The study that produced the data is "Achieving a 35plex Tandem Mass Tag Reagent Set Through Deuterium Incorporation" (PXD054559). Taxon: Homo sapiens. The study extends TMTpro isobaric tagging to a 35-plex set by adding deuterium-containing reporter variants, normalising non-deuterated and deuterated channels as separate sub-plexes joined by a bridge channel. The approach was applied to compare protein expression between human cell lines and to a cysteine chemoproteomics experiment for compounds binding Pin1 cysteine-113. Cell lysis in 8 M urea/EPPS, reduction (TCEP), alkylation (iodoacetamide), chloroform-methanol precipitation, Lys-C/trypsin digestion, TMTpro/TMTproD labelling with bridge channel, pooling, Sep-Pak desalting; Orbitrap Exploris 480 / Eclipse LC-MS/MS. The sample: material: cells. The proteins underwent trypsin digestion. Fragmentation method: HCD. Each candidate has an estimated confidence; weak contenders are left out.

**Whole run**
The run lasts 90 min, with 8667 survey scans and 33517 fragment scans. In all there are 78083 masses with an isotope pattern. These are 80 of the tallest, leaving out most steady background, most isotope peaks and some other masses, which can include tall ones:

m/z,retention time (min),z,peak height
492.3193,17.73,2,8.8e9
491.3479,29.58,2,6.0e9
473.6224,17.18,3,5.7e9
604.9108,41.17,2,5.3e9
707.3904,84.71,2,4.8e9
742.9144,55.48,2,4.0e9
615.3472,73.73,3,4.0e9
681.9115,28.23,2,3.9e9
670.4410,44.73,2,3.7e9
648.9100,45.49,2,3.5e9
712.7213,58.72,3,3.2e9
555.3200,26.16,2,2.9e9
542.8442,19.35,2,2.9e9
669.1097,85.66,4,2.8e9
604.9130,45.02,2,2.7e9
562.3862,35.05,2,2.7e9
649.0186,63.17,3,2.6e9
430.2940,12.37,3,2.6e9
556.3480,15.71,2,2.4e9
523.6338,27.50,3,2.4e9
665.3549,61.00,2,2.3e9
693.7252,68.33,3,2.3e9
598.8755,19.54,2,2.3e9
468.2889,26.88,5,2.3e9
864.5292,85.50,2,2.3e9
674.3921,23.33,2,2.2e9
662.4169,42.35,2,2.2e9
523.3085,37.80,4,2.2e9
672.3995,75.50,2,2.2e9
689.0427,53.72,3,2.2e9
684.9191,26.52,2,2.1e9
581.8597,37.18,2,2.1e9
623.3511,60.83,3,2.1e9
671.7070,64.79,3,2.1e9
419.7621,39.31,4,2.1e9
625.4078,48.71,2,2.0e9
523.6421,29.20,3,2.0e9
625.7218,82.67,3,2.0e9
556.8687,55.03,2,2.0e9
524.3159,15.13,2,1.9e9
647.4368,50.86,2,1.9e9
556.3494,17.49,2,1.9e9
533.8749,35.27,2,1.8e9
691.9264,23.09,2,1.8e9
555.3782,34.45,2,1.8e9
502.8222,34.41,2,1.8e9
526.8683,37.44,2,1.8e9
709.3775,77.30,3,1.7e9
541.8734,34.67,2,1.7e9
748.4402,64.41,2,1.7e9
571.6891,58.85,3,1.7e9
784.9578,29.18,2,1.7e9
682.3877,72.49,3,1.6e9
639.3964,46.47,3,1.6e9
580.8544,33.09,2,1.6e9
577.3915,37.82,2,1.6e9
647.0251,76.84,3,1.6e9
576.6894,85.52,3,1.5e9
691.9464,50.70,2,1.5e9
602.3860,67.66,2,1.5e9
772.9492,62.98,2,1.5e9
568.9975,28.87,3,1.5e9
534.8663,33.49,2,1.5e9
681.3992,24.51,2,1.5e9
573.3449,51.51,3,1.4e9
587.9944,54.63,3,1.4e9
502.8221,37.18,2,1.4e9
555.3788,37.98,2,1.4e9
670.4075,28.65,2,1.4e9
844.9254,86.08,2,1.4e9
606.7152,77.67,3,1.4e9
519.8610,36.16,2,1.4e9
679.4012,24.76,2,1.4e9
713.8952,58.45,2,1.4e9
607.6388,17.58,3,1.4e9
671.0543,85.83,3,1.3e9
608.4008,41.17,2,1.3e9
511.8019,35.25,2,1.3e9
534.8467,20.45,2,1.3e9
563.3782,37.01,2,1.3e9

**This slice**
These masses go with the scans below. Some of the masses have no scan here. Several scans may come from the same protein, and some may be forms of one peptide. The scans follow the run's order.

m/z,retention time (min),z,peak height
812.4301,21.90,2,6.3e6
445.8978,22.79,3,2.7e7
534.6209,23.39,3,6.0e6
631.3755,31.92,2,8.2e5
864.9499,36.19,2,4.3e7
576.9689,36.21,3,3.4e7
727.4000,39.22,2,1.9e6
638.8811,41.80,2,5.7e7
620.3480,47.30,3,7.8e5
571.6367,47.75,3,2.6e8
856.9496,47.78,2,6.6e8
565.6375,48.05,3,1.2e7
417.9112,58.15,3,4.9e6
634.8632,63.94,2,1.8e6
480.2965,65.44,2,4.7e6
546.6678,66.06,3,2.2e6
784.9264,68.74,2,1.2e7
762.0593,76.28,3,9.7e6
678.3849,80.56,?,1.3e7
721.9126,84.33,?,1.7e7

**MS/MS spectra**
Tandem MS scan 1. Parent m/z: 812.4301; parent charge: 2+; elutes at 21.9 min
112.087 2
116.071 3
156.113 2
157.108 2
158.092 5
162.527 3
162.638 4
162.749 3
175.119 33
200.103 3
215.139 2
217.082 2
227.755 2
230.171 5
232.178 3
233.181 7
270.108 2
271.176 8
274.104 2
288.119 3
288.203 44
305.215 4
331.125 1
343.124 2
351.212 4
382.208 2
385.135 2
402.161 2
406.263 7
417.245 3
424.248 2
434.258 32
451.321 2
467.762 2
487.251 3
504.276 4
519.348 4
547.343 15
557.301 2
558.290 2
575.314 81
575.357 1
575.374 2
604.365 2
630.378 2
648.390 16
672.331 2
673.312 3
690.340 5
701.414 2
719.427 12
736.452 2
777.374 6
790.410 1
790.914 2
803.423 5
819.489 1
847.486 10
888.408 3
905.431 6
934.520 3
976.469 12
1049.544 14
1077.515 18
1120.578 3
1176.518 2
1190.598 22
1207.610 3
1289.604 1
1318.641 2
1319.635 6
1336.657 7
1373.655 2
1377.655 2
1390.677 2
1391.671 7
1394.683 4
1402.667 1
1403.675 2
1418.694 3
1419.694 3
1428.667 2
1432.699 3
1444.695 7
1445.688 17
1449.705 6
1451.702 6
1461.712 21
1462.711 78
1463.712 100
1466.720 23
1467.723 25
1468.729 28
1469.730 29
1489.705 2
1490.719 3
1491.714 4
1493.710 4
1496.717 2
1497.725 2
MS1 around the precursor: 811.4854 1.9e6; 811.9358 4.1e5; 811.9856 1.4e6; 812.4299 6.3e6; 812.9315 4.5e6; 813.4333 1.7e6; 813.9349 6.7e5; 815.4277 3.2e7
Explained peaks:
175.12	y1
288.20	y2
417.25	y3
504.28	y4
575.31	y5
690.34	y6
777.37	y7
905.43	y8
976.47	y9
1077.52	y10
1190.60	y11
434.26	b1
547.34	b2
648.39	b3
719.43	b4
847.49	b5
934.52	b6
1049.54	b7
1120.58	b8
1207.61	b9
1336.66	b10
157.11	y1-18
158.09	y1-17
271.18	y2-17
487.25	y4-17
557.30	y5-18
558.29	y5-17
672.33	y6-18
673.31	y6-17
888.41	y8-17
630.38	b3-18
701.41	b4-18
1318.64	b10-18
1319.64	b10-17
1432.70	b11-17
406.26	a1
519.35	a2
819.49	a5
803.42	prec-18^2+
200.10	int. AQ
215.14	int. IT
217.08	int. SE
270.11	int. ASE-18
274.10	int. SDA
288.12	int. ASE
331.13	int. QSD
402.16	int. AQSD
112.09	immonium R-17
305.22	tag ion
Candidate peptides: {"[+304.2071]-EITAQSDASEIR": "99%"}
Protein: Circadian locomoter output cycles protein kaput (CLOCK, O15516)

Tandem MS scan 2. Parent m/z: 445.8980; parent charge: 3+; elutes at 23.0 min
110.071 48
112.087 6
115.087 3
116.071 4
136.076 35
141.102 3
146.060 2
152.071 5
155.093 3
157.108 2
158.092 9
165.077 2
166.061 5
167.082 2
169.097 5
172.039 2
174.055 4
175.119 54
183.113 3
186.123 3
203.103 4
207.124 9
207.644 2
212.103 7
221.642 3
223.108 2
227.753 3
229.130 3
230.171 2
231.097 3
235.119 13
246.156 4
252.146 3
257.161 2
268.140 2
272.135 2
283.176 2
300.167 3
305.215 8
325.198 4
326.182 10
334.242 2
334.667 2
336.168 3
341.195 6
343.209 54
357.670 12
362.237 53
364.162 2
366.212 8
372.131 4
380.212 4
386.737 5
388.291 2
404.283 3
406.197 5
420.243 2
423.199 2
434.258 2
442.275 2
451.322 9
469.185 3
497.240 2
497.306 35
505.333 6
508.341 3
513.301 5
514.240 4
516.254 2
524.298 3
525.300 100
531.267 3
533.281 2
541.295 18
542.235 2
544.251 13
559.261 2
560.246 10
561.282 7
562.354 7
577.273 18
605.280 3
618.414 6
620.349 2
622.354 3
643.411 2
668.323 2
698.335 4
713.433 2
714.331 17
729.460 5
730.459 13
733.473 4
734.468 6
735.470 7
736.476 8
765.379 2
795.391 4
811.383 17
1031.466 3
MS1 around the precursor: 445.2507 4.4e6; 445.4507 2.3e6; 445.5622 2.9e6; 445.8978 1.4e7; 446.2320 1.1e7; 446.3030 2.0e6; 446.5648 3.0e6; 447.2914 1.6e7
Explained peaks: no assignments
Candidate peptides: no peptide assigned

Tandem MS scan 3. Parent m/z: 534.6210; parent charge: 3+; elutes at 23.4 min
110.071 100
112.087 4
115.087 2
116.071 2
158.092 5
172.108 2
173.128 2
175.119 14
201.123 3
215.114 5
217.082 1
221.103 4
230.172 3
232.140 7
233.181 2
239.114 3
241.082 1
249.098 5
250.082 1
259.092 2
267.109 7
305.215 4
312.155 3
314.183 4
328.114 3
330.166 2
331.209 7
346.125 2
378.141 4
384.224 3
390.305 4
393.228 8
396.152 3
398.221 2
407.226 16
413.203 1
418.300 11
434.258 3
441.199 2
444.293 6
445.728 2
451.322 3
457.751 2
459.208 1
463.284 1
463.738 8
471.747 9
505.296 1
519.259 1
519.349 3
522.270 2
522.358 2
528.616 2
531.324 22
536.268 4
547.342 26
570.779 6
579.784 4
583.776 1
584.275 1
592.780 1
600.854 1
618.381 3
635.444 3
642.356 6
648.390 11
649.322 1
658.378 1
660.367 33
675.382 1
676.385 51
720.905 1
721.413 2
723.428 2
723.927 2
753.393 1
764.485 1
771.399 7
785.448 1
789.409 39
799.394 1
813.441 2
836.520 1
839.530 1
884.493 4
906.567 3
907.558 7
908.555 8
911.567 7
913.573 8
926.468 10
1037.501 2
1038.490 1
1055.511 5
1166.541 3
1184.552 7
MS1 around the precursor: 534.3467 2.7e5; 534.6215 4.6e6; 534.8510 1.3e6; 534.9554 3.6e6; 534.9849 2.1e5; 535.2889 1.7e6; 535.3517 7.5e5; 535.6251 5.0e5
Explained peaks:
175.12	y1
232.14	y2
331.21	y3
444.29	y4
531.32	y5
660.37	y6
789.41	y7
926.47	y8
463.74	y8^2+
1055.51	y9
1184.55	y10
592.78	y10^2+
418.30	b1
547.34	b2
676.39	b3
813.44	b4
407.23	b4^2+
471.75	b5^2+
536.27	b6^2+
579.78	b7^2+
158.09	y1-17
215.11	y2-17
314.18	y3-17
642.36	y6-18
771.40	y7-18
1037.50	y9-18
1038.49	y9-17
519.26	y9-18^2+
1166.54	y10-18
583.78	y10-18^2+
658.38	b3-18
398.22	b4-18^2+
570.78	b7-18^2+
390.31	a1
519.35	a2
648.39	a3
785.45	a4
528.62	prec-18^3+
173.13	int. SL-28
201.12	int. SL
217.08	int. ES
239.11	int. EH-28
241.08	int. EE-18
249.10	int. EH-18
259.09	int. EE
267.11	int. EH
312.16	int. ESL-18
328.11	int. EES-18
330.17	int. ESL
346.13	int. EES
378.14	int. EEH-18
396.15	int. EEH
459.21	int. EESL
110.07	immonium H
112.09	immonium R-17
305.22	tag ion
584.28	y10-18^2+ 13C
Candidate peptides: {"[+304.2071]-LEEHEESLVGR": "99%"}
Protein: Golgin subfamily B member 1 (GOLGB1, Q14789)

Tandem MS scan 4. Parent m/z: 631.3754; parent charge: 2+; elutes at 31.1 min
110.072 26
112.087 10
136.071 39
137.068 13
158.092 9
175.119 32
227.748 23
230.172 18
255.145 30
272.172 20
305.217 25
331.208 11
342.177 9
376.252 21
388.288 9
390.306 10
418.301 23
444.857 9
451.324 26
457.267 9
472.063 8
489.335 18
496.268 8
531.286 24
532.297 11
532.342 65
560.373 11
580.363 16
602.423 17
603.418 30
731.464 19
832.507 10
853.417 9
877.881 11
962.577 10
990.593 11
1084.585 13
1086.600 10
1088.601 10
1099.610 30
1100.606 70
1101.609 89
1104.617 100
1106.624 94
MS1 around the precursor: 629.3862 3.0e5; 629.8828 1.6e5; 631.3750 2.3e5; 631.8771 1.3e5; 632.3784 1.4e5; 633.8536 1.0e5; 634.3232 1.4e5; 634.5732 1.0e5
Explained peaks:
175.12	y1
272.17	y2
531.29	y5
376.25	b1
489.34	b2
602.42	b3
731.46	b4
832.51	b5
990.59	b7
158.09	y1-17
255.15	y2-17
342.18	y3-17
457.27	int. LLET
112.09	immonium R-17
305.22	tag ion
Candidate peptides: {"[+304.2071]-ALLETASPR": "99%"}
Protein: Centromere protein T (CENPT, Q96BT3)

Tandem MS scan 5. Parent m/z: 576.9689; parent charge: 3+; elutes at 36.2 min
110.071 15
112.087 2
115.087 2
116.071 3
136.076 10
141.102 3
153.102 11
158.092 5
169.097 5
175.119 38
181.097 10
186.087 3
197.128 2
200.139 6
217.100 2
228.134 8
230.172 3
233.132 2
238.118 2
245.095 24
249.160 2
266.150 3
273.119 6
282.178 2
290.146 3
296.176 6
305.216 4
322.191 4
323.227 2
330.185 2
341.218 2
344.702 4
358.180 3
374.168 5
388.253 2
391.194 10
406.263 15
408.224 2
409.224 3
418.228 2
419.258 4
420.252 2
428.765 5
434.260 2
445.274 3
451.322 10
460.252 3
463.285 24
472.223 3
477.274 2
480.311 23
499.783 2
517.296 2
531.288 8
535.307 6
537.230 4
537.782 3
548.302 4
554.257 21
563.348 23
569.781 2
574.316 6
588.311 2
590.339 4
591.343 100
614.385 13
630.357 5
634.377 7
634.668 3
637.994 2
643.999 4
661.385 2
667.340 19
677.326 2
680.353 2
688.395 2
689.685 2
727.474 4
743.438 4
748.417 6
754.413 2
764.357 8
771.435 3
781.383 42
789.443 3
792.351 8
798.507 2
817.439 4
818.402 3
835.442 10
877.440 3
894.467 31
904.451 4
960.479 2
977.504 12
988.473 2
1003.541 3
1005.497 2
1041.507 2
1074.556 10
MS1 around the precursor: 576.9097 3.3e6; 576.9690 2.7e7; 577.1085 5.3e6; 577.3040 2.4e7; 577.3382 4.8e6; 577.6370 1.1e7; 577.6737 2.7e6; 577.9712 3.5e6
Explained peaks:
175.12	y1
290.15	y2
391.19	y3
554.26	y4
667.34	y5
781.38	y6
894.47	y7
1041.51	y8
569.78	y9^2+
406.26	b1
463.29	b2
591.34	b3
688.40	b4
158.09	y1-17
273.12	y2-17
374.17	y3-17
537.23	y4-17
764.36	y6-17
877.44	y7-17
977.50	y8-64
1074.56	y9-64
537.78	y9-64^2+
445.27	b2-18
574.32	b3-17
771.44	b5-64
818.40	b5-17
563.35	a3
186.09	int. GQ
200.14	int. IN-28
217.10	int. PM[+15.9949]-28
228.13	int. IN
245.10	int. PM[+15.9949]
341.22	int. INL
358.18	int. PM[+15.9949]I
472.22	int. PM[+15.9949]IN
112.09	immonium R-17
136.08	immonium Y
305.22	tag ion
Candidate peptides: {"[+304.2071]-TGQPM[+15.9949]INLYTDR": "99%"}
Protein: RNA-binding protein FUS (FUS, P35637)
Looks chimeric with: [+304.2071]-ETVNSPAIYK[+304.2071], charge 3, m/z 577.34; its peaks: y1 451.32, b2 535.31, y2 614.39, b3 634.38, b4 748.42, y4 798.51, b7 1003.54

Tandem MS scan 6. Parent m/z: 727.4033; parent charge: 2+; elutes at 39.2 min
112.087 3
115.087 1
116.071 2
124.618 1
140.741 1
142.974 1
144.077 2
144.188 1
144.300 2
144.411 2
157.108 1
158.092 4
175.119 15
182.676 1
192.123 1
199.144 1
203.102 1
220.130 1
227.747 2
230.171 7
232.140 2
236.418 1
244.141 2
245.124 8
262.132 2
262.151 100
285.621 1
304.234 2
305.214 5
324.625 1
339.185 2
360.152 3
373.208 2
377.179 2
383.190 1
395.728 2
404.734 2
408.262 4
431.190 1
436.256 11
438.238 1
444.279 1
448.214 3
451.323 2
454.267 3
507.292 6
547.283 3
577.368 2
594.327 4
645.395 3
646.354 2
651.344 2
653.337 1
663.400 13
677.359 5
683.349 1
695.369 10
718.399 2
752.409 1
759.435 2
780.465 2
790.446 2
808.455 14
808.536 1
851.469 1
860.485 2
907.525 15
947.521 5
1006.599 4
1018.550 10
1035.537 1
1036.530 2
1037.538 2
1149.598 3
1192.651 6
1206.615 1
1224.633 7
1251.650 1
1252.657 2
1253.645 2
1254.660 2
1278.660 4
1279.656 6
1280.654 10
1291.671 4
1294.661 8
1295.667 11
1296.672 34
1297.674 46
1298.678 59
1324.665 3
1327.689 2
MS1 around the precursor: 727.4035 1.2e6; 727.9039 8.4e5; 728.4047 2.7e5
Explained peaks:
175.12	y1
262.15	y2
377.18	y3
448.21	y4
547.28	y5
646.35	y6
759.44	y7
860.49	y8
947.52	y9
1018.55	y10
436.26	b1
507.29	b2
594.33	b3
695.37	b4
808.46	b5
907.53	b6
1006.60	b7
1192.65	b9
157.11	y1-18
158.09	y1-17
244.14	y2-18
245.12	y2-17
360.15	y3-17
431.19	y4-17
677.36	b4-18
790.45	b5-18
408.26	a1
780.47	a5
718.40	prec-18^2+
199.14	int. VV
373.21	int. ASTL
112.09	immonium R-17
305.21	tag ion
Candidate peptides: {"[+304.2071]-MASTLVVADSR": "99%"}
Protein: Vascular endothelial growth factor receptor 1 (FLT1, P17948)

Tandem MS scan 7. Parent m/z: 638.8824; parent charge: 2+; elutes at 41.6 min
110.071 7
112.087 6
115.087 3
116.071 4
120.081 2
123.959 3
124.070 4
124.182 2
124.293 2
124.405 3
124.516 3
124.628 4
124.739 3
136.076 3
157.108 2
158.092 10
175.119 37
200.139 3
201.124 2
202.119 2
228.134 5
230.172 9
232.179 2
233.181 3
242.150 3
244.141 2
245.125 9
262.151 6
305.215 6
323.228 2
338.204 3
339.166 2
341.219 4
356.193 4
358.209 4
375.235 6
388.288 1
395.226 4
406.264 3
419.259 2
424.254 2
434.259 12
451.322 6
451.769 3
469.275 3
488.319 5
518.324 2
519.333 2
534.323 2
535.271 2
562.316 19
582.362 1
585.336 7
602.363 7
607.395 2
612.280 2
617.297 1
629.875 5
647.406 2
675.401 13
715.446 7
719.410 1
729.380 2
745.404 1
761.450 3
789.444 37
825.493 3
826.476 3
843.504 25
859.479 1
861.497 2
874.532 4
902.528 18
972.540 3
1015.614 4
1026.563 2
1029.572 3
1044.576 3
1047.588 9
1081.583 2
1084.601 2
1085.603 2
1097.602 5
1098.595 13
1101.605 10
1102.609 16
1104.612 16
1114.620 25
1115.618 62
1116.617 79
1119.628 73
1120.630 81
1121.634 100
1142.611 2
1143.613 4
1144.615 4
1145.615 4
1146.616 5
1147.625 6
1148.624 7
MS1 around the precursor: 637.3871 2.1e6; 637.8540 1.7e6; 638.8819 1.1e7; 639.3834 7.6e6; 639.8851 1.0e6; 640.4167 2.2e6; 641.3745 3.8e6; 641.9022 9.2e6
Explained peaks:
175.12	y1
262.15	y2
375.24	y3
488.32	y4
602.36	y5
715.45	y6
843.50	y7
434.26	b1
562.32	b2
675.40	b3
789.44	b4
902.53	b5
1015.61	b6
157.11	y1-18
158.09	y1-17
244.14	y2-18
245.13	y2-17
358.21	y3-17
585.34	y5-17
825.49	y7-18
826.48	y7-17
406.26	a1
534.32	a2
647.41	a3
761.45	a4
874.53	a5
629.88	prec-18^2+
341.22	int. LNL
356.19	int. QLN
469.28	int. QLNL
112.09	immonium R-17
305.22	tag ion
Candidate peptides: {"[+304.2071]-EQLNLLSR": "99%"}
Protein: Golgin subfamily B member 1 (GOLGB1, Q14789)

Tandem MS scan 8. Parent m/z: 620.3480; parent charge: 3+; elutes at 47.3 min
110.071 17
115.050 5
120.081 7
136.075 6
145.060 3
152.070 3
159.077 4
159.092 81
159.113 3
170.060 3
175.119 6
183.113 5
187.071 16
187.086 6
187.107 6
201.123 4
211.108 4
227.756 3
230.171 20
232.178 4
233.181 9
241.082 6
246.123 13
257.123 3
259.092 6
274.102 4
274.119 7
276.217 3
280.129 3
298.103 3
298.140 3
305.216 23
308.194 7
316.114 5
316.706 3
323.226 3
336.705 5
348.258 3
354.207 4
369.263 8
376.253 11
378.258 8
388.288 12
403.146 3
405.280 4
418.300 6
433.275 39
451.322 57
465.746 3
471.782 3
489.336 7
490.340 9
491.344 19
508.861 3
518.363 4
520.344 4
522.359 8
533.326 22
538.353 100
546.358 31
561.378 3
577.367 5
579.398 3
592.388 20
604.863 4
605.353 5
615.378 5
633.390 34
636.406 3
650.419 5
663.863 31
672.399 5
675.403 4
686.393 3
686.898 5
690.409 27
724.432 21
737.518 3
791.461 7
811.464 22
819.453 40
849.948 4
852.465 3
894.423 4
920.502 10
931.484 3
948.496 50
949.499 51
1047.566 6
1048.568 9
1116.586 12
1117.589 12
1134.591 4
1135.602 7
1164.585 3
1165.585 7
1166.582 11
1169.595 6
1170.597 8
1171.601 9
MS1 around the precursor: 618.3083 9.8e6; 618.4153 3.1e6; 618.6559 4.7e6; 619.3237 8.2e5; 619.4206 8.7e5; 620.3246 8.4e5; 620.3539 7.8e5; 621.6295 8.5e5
Explained peaks:
451.32	y1
538.35	y2
724.43	y3
811.46	y4
433.28	b1
546.36	b2
633.39	b3
690.41	b4
819.45	b5
948.50	b6
1047.57	b7
1134.59	b8
520.34	y2-18
354.21	y3-17^2+
615.38	b3-18
672.40	b4-18
1116.59	b8-18
405.28	a1
518.36	a2
791.46	a5
920.50	a6
145.06	int. SG
159.08	int. GE-28
159.11	int. VS-28
183.11	int. LS-18
187.07	int. GE
187.11	int. VS
201.12	int. LS
241.08	int. EE-18
246.12	int. SW-28
259.09	int. EE
274.10	int. SGE
274.12	int. SW
298.10	int. GEE-18
316.11	int. GEE
403.15	int. SGEE
159.09	immonium W
305.22	tag ion
949.50	b6 13C
1048.57	b7 13C
1117.59	b8-18 13C
1135.60	b8 13C
Candidate peptides: {"[+304.2071]-QLSGEEVSWSK[+304.2071] picked at isotope +1": "99%"}
Protein: E3 ubiquitin-protein ligase HECTD3 (HECTD3, Q5T447)

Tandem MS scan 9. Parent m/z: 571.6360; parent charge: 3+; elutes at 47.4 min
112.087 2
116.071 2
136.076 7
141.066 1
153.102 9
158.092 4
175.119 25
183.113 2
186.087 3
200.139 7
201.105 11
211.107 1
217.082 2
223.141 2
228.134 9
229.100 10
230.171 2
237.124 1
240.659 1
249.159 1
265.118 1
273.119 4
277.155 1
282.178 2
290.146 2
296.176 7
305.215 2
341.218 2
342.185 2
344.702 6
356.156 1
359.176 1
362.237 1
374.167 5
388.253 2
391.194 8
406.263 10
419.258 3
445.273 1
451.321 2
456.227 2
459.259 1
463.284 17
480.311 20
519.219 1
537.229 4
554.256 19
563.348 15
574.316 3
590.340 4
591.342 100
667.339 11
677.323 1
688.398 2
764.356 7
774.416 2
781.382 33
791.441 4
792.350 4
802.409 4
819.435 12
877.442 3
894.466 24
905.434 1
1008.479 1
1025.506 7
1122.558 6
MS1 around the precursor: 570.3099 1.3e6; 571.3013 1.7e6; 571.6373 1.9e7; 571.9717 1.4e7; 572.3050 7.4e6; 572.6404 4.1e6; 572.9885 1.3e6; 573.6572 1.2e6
Against scan 5, this peptide measures about 16.00 Da lighter. Recurring here: scan 5's b4, y1, y2, y3, y4, y5, y6 and y7. Moved by the same mass: scan 5's y8 to 1025.51.
Explained peaks:
175.12	y1
290.15	y2
391.19	y3
554.26	y4
667.34	y5
781.38	y6
894.47	y7
1025.51	y8
1122.56	y9
406.26	b1
463.28	b2
591.34	b3
688.40	b4
819.44	b5
158.09	y1-17
273.12	y2-17
374.17	y3-17
537.23	y4-17
764.36	y6-17
877.44	y7-17
1008.48	y8-17
445.27	b2-18
574.32	b3-17
802.41	b5-17
563.35	a3
791.44	a5
186.09	int. GQ
200.14	int. IN-28
201.11	int. PM-28
217.08	int. TD
228.13	int. IN
229.10	int. PM
237.12	int. YT-28
249.16	int. LY-28
265.12	int. YT
277.16	int. LY
341.22	int. INL
342.19	int. PMI
359.18	int. MIN
456.23	int. PMIN
112.09	immonium R-17
136.08	immonium Y
305.22	tag ion
Candidate peptides: {"[+304.2071]-TGQPMINLYTDR": "99%"}
Protein: RNA-binding protein FUS (FUS, P35637)

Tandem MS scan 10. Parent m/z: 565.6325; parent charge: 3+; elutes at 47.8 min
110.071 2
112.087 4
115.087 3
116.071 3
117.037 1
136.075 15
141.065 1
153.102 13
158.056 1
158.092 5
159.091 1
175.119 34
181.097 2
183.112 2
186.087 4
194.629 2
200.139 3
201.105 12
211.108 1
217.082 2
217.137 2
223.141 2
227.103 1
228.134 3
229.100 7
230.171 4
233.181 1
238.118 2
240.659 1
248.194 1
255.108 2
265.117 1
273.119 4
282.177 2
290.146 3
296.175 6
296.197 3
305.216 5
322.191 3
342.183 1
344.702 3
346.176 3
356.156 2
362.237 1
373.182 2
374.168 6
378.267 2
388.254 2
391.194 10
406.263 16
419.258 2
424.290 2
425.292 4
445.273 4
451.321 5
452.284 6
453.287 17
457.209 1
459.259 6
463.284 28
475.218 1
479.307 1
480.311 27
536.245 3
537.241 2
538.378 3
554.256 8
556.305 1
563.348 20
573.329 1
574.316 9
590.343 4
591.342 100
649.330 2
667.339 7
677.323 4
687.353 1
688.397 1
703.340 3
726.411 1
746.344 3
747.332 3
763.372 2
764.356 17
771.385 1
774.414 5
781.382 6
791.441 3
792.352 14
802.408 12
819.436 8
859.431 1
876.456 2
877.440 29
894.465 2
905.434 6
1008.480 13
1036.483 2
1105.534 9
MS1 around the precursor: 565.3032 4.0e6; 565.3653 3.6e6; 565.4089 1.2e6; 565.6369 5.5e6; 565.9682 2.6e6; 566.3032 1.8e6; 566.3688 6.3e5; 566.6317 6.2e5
Explained peaks: no assignments
Candidate peptides: not identified

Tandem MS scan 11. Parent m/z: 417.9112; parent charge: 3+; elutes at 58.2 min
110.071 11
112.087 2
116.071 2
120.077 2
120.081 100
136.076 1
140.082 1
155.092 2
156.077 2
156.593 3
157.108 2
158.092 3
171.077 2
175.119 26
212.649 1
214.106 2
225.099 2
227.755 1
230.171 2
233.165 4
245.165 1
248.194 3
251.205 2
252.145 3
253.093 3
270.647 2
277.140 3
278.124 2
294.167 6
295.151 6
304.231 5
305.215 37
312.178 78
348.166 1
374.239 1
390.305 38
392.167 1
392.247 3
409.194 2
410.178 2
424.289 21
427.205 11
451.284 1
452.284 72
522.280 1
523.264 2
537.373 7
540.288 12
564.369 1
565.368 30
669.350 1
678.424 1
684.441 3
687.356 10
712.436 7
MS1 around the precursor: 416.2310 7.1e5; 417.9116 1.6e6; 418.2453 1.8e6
Explained peaks:
175.12	y1
312.18	y2
156.59	y2^2+
427.21	y3
214.11	y3^2+
540.29	y4
270.65	y4^2+
687.36	y5
452.28	b1
565.37	b2
712.44	b3
157.11	y1-18
158.09	y1-17
294.17	y2-18
295.15	y2-17
409.19	y3-18
410.18	y3-17
522.28	y4-18
523.26	y4-17
669.35	y5-18
424.29	a1
537.37	a2
684.44	a3
225.10	int. DH-28
253.09	int. DH
110.07	immonium H
112.09	immonium R-17
120.08	immonium F
305.22	tag ion
Candidate peptides: {"[+304.2071]-FLFLDHR": "99%"}
Protein: Circadian locomoter output cycles protein kaput (CLOCK, O15516) (or a close relative)

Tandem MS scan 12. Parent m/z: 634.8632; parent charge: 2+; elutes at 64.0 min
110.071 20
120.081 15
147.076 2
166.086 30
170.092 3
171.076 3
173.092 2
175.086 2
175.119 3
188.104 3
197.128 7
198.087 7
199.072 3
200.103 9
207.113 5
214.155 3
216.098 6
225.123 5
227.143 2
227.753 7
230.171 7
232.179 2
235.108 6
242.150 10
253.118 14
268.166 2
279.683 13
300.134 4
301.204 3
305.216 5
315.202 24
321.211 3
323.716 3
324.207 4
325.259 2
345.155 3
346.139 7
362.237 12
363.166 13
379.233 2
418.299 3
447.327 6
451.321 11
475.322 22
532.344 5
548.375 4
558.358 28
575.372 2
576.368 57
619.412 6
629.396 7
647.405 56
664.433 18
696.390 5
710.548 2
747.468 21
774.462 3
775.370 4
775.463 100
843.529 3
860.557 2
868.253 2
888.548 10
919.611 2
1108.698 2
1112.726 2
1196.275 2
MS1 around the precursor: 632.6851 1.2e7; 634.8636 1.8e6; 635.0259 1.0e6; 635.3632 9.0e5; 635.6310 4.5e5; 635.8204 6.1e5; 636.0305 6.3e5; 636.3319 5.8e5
Explained peaks:
166.09	y1
253.12	y2
362.24	b1
475.32	b2
576.37	b3
647.41	b4
775.46	b5
888.55	b6
235.11	y2-18
363.17	y3-18
558.36	b3-18
629.40	b4-18
447.33	a2
548.38	a3
619.41	a4
747.47	a5
860.56	a6
173.09	int. TA
188.10	int. QS-28
198.09	int. QS-18
200.10	int. AQ
214.16	int. QI-28
216.10	int. QS
242.15	int. QI
120.08	immonium F
305.22	tag ion
Candidate peptides: {"[+304.2071]-GLTAQIQSF": "99%"}
Protein: Golgin subfamily B member 1 (GOLGB1, Q14789)

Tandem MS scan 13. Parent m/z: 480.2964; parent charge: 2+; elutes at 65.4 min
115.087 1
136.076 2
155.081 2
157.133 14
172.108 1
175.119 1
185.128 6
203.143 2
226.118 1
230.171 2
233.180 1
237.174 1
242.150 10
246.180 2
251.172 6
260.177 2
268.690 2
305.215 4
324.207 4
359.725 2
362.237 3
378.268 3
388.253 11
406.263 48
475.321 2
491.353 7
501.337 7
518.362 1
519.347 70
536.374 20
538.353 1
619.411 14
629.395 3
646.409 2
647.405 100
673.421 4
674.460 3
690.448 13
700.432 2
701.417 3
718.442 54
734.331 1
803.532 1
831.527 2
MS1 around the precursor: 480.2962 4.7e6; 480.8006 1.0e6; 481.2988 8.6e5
Explained peaks: no assignments
Candidate peptides: unassigned

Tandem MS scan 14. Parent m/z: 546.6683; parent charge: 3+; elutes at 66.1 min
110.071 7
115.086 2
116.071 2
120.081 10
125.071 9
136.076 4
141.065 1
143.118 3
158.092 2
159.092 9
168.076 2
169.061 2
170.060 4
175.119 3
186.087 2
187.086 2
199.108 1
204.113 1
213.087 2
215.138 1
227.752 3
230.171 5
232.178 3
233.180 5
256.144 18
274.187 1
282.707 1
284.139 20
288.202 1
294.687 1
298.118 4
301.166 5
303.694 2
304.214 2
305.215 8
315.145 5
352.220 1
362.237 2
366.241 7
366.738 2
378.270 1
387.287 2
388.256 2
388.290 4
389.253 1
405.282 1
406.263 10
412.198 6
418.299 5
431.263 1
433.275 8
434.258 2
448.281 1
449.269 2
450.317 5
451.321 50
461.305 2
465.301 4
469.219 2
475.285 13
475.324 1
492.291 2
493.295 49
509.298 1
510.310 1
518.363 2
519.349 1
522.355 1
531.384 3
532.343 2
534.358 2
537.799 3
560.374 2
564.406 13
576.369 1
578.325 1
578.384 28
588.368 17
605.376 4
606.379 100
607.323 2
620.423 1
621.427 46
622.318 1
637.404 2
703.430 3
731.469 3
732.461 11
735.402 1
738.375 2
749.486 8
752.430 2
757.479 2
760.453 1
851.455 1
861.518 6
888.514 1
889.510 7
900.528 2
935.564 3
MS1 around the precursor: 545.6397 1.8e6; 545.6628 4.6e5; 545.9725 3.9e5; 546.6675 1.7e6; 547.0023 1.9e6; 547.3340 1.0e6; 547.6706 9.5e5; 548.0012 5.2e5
Explained peaks:
451.32	y1
564.41	y2
282.71	y2^2+
621.43	y3
749.49	y4
935.56	y5
406.26	b1
493.30	b2
606.38	b3
703.43	b4
889.51	b5
732.46	y4-17
475.29	b2-18
588.37	b3-18
378.27	a1
465.30	a2
578.38	a3
861.52	a5
158.09	int. QG-28
186.09	int. QG
256.14	int. PW-28
284.14	int. PW
315.15	int. WQ
412.20	int. PWQ
469.22	int. PWQG
159.09	immonium W
305.22	tag ion
Candidate peptides: {"[+304.2071]-TSLPWQGLK[+304.2071]": "99%"}
Protein: Casein kinase I isoform alpha (CSNK1A1, P48729)

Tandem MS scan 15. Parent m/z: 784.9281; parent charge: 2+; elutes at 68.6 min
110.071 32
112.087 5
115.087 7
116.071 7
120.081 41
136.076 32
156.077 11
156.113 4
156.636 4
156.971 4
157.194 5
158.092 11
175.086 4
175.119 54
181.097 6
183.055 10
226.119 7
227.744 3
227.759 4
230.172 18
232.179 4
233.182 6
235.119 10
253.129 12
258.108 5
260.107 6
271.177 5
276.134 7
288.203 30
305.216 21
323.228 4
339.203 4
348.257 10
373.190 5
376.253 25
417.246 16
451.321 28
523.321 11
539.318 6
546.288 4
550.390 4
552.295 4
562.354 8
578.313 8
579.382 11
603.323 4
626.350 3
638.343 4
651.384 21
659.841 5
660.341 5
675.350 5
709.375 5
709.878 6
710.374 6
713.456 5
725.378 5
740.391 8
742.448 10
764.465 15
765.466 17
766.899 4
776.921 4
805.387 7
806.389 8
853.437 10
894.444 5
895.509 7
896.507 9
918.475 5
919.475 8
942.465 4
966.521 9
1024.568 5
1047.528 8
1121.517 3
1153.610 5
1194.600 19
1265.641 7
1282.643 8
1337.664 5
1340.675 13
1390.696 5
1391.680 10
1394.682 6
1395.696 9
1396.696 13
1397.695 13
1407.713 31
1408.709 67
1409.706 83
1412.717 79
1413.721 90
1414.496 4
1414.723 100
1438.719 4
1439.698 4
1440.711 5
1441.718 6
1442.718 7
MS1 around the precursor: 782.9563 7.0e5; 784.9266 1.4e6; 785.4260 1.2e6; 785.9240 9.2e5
Explained peaks:
175.12	y1
288.20	y2
417.25	y3
546.29	y4
805.39	y6
918.48	y7
376.25	b1
523.32	b2
651.38	b3
764.47	b4
895.51	b5
158.09	y1-17
271.18	y2-17
348.26	a1
112.09	immonium R-17
120.08	immonium F
305.22	tag ion
Candidate peptides: {"[+304.2071]-AFQIMQEELR": "99%"}
Protein: Golgin subfamily B member 1 (GOLGB1, Q14789)

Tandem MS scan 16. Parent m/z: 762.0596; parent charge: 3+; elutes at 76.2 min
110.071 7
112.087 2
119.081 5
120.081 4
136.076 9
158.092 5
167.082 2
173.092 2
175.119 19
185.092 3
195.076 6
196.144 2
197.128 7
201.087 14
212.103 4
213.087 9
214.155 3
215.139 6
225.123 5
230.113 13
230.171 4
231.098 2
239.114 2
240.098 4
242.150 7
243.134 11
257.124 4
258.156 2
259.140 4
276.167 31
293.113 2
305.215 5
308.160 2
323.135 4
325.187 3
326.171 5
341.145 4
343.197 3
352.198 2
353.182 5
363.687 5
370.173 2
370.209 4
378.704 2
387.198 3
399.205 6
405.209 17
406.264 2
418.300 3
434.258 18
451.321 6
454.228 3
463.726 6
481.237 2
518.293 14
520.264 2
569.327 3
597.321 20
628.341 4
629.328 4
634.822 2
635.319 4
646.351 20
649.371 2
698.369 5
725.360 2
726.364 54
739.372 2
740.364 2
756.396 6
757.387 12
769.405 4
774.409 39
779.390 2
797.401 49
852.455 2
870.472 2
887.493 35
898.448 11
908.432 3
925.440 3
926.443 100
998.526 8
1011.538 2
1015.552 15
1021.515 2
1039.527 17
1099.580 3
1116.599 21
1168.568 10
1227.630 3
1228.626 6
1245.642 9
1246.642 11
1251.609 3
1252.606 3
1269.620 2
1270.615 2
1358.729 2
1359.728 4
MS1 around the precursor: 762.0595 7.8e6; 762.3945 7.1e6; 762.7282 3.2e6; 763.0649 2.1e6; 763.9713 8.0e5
Explained peaks:
175.12	y1
276.17	y2
405.21	y3
518.29	y4
646.35	y5
774.41	y6
887.49	y7
1015.55	y8
1116.60	y9
1245.64	y10
1358.73	y11
434.26	b1
597.32	b2
726.36	b3
797.40	b4
926.44	b5
1039.53	b6
1168.57	b7
1269.62	b8
158.09	y1-17
258.16	y2-18
259.14	y2-17
387.20	y3-18
628.34	y5-18
629.33	y5-17
757.39	y6-17
378.70	y6-18^2+
870.47	y7-17
998.53	y8-17
1099.58	y9-17
1227.63	y10-18
1228.63	y10-17
779.39	b4-18
908.43	b5-18
1021.52	b6-18
1251.61	b8-18
406.26	a1
569.33	a2
698.37	a3
769.41	a4
898.45	a5
1011.54	a6
173.09	int. EA-28
201.09	int. EA
212.10	int. TQ-18
213.09	int. ET-18
214.16	int. QL-28
215.14	int. EL-28
225.12	int. EL-18
230.11	int. TQ
231.10	int. ET
242.15	int. QL
243.13	int. EL
257.12	int. QQ
293.11	int. YE
325.19	int. TQL-18
343.20	int. TQL
370.21	int. QLQ
112.09	immonium R-17
136.08	immonium Y
305.22	tag ion
1246.64	y10 13C
1252.61	b8-18 13C
1270.62	b8 13C
Candidate peptides: {"[+304.2071]-EYEAELETQLQQIETR": "99%"}
Protein: Nuclear distribution protein nudE homolog 1 (NDE1, Q9NXR1)

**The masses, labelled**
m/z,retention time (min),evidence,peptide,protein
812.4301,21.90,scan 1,[+304.2071]-EITAQSDASEIR,CLOCK
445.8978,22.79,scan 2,unlabelled,-
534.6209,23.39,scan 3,[+304.2071]-LEEHEESLVGR,GOLGB1
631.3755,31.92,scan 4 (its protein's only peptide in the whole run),[+304.2071]-ALLETASPR,CENPT (rests on one peptide)
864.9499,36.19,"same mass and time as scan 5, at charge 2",[+304.2071]-TGQPM[+15.9949]INLYTDR,FUS
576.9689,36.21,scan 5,[+304.2071]-TGQPM[+15.9949]INLYTDR,FUS
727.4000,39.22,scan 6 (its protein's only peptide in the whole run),[+304.2071]-MASTLVVADSR,FLT1 (rests on one peptide)
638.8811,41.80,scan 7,[+304.2071]-EQLNLLSR,GOLGB1
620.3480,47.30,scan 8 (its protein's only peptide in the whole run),[+304.2071]-QLSGEEVSWSK[+304.2071] picked at isotope +1,HECTD3 (rests on one peptide)
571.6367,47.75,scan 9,[+304.2071]-TGQPMINLYTDR,FUS
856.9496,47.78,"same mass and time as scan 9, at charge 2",[+304.2071]-TGQPMINLYTDR,FUS
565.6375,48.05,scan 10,unlabelled,-
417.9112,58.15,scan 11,[+304.2071]-FLFLDHR,CLOCK (or a close relative)
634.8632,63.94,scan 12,[+304.2071]-GLTAQIQSF,GOLGB1
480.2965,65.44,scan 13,unlabelled,-
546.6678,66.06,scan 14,[+304.2071]-TSLPWQGLK[+304.2071],CSNK1A1
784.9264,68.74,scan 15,[+304.2071]-AFQIMQEELR,GOLGB1
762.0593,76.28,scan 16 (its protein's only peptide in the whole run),[+304.2071]-EYEAELETQLQQIETR,NDE1 (rests on one peptide)
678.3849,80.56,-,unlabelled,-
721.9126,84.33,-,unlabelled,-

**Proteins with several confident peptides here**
- Scans 1 and 11: 2 peptides of Circadian locomoter output cycles protein kaput (CLOCK, O15516). These scans cover residues 86-97 and 286-292 of its 846 residues. 1 of the peptides could also come from a close relative.
- Scans 3, 7, 12 and 15: 4 peptides of Golgin subfamily B member 1 (GOLGB1, Q14789). These scans cover residues 261-271, 933-940, 2728-2736 and 2930-2939 of its 3259 residues.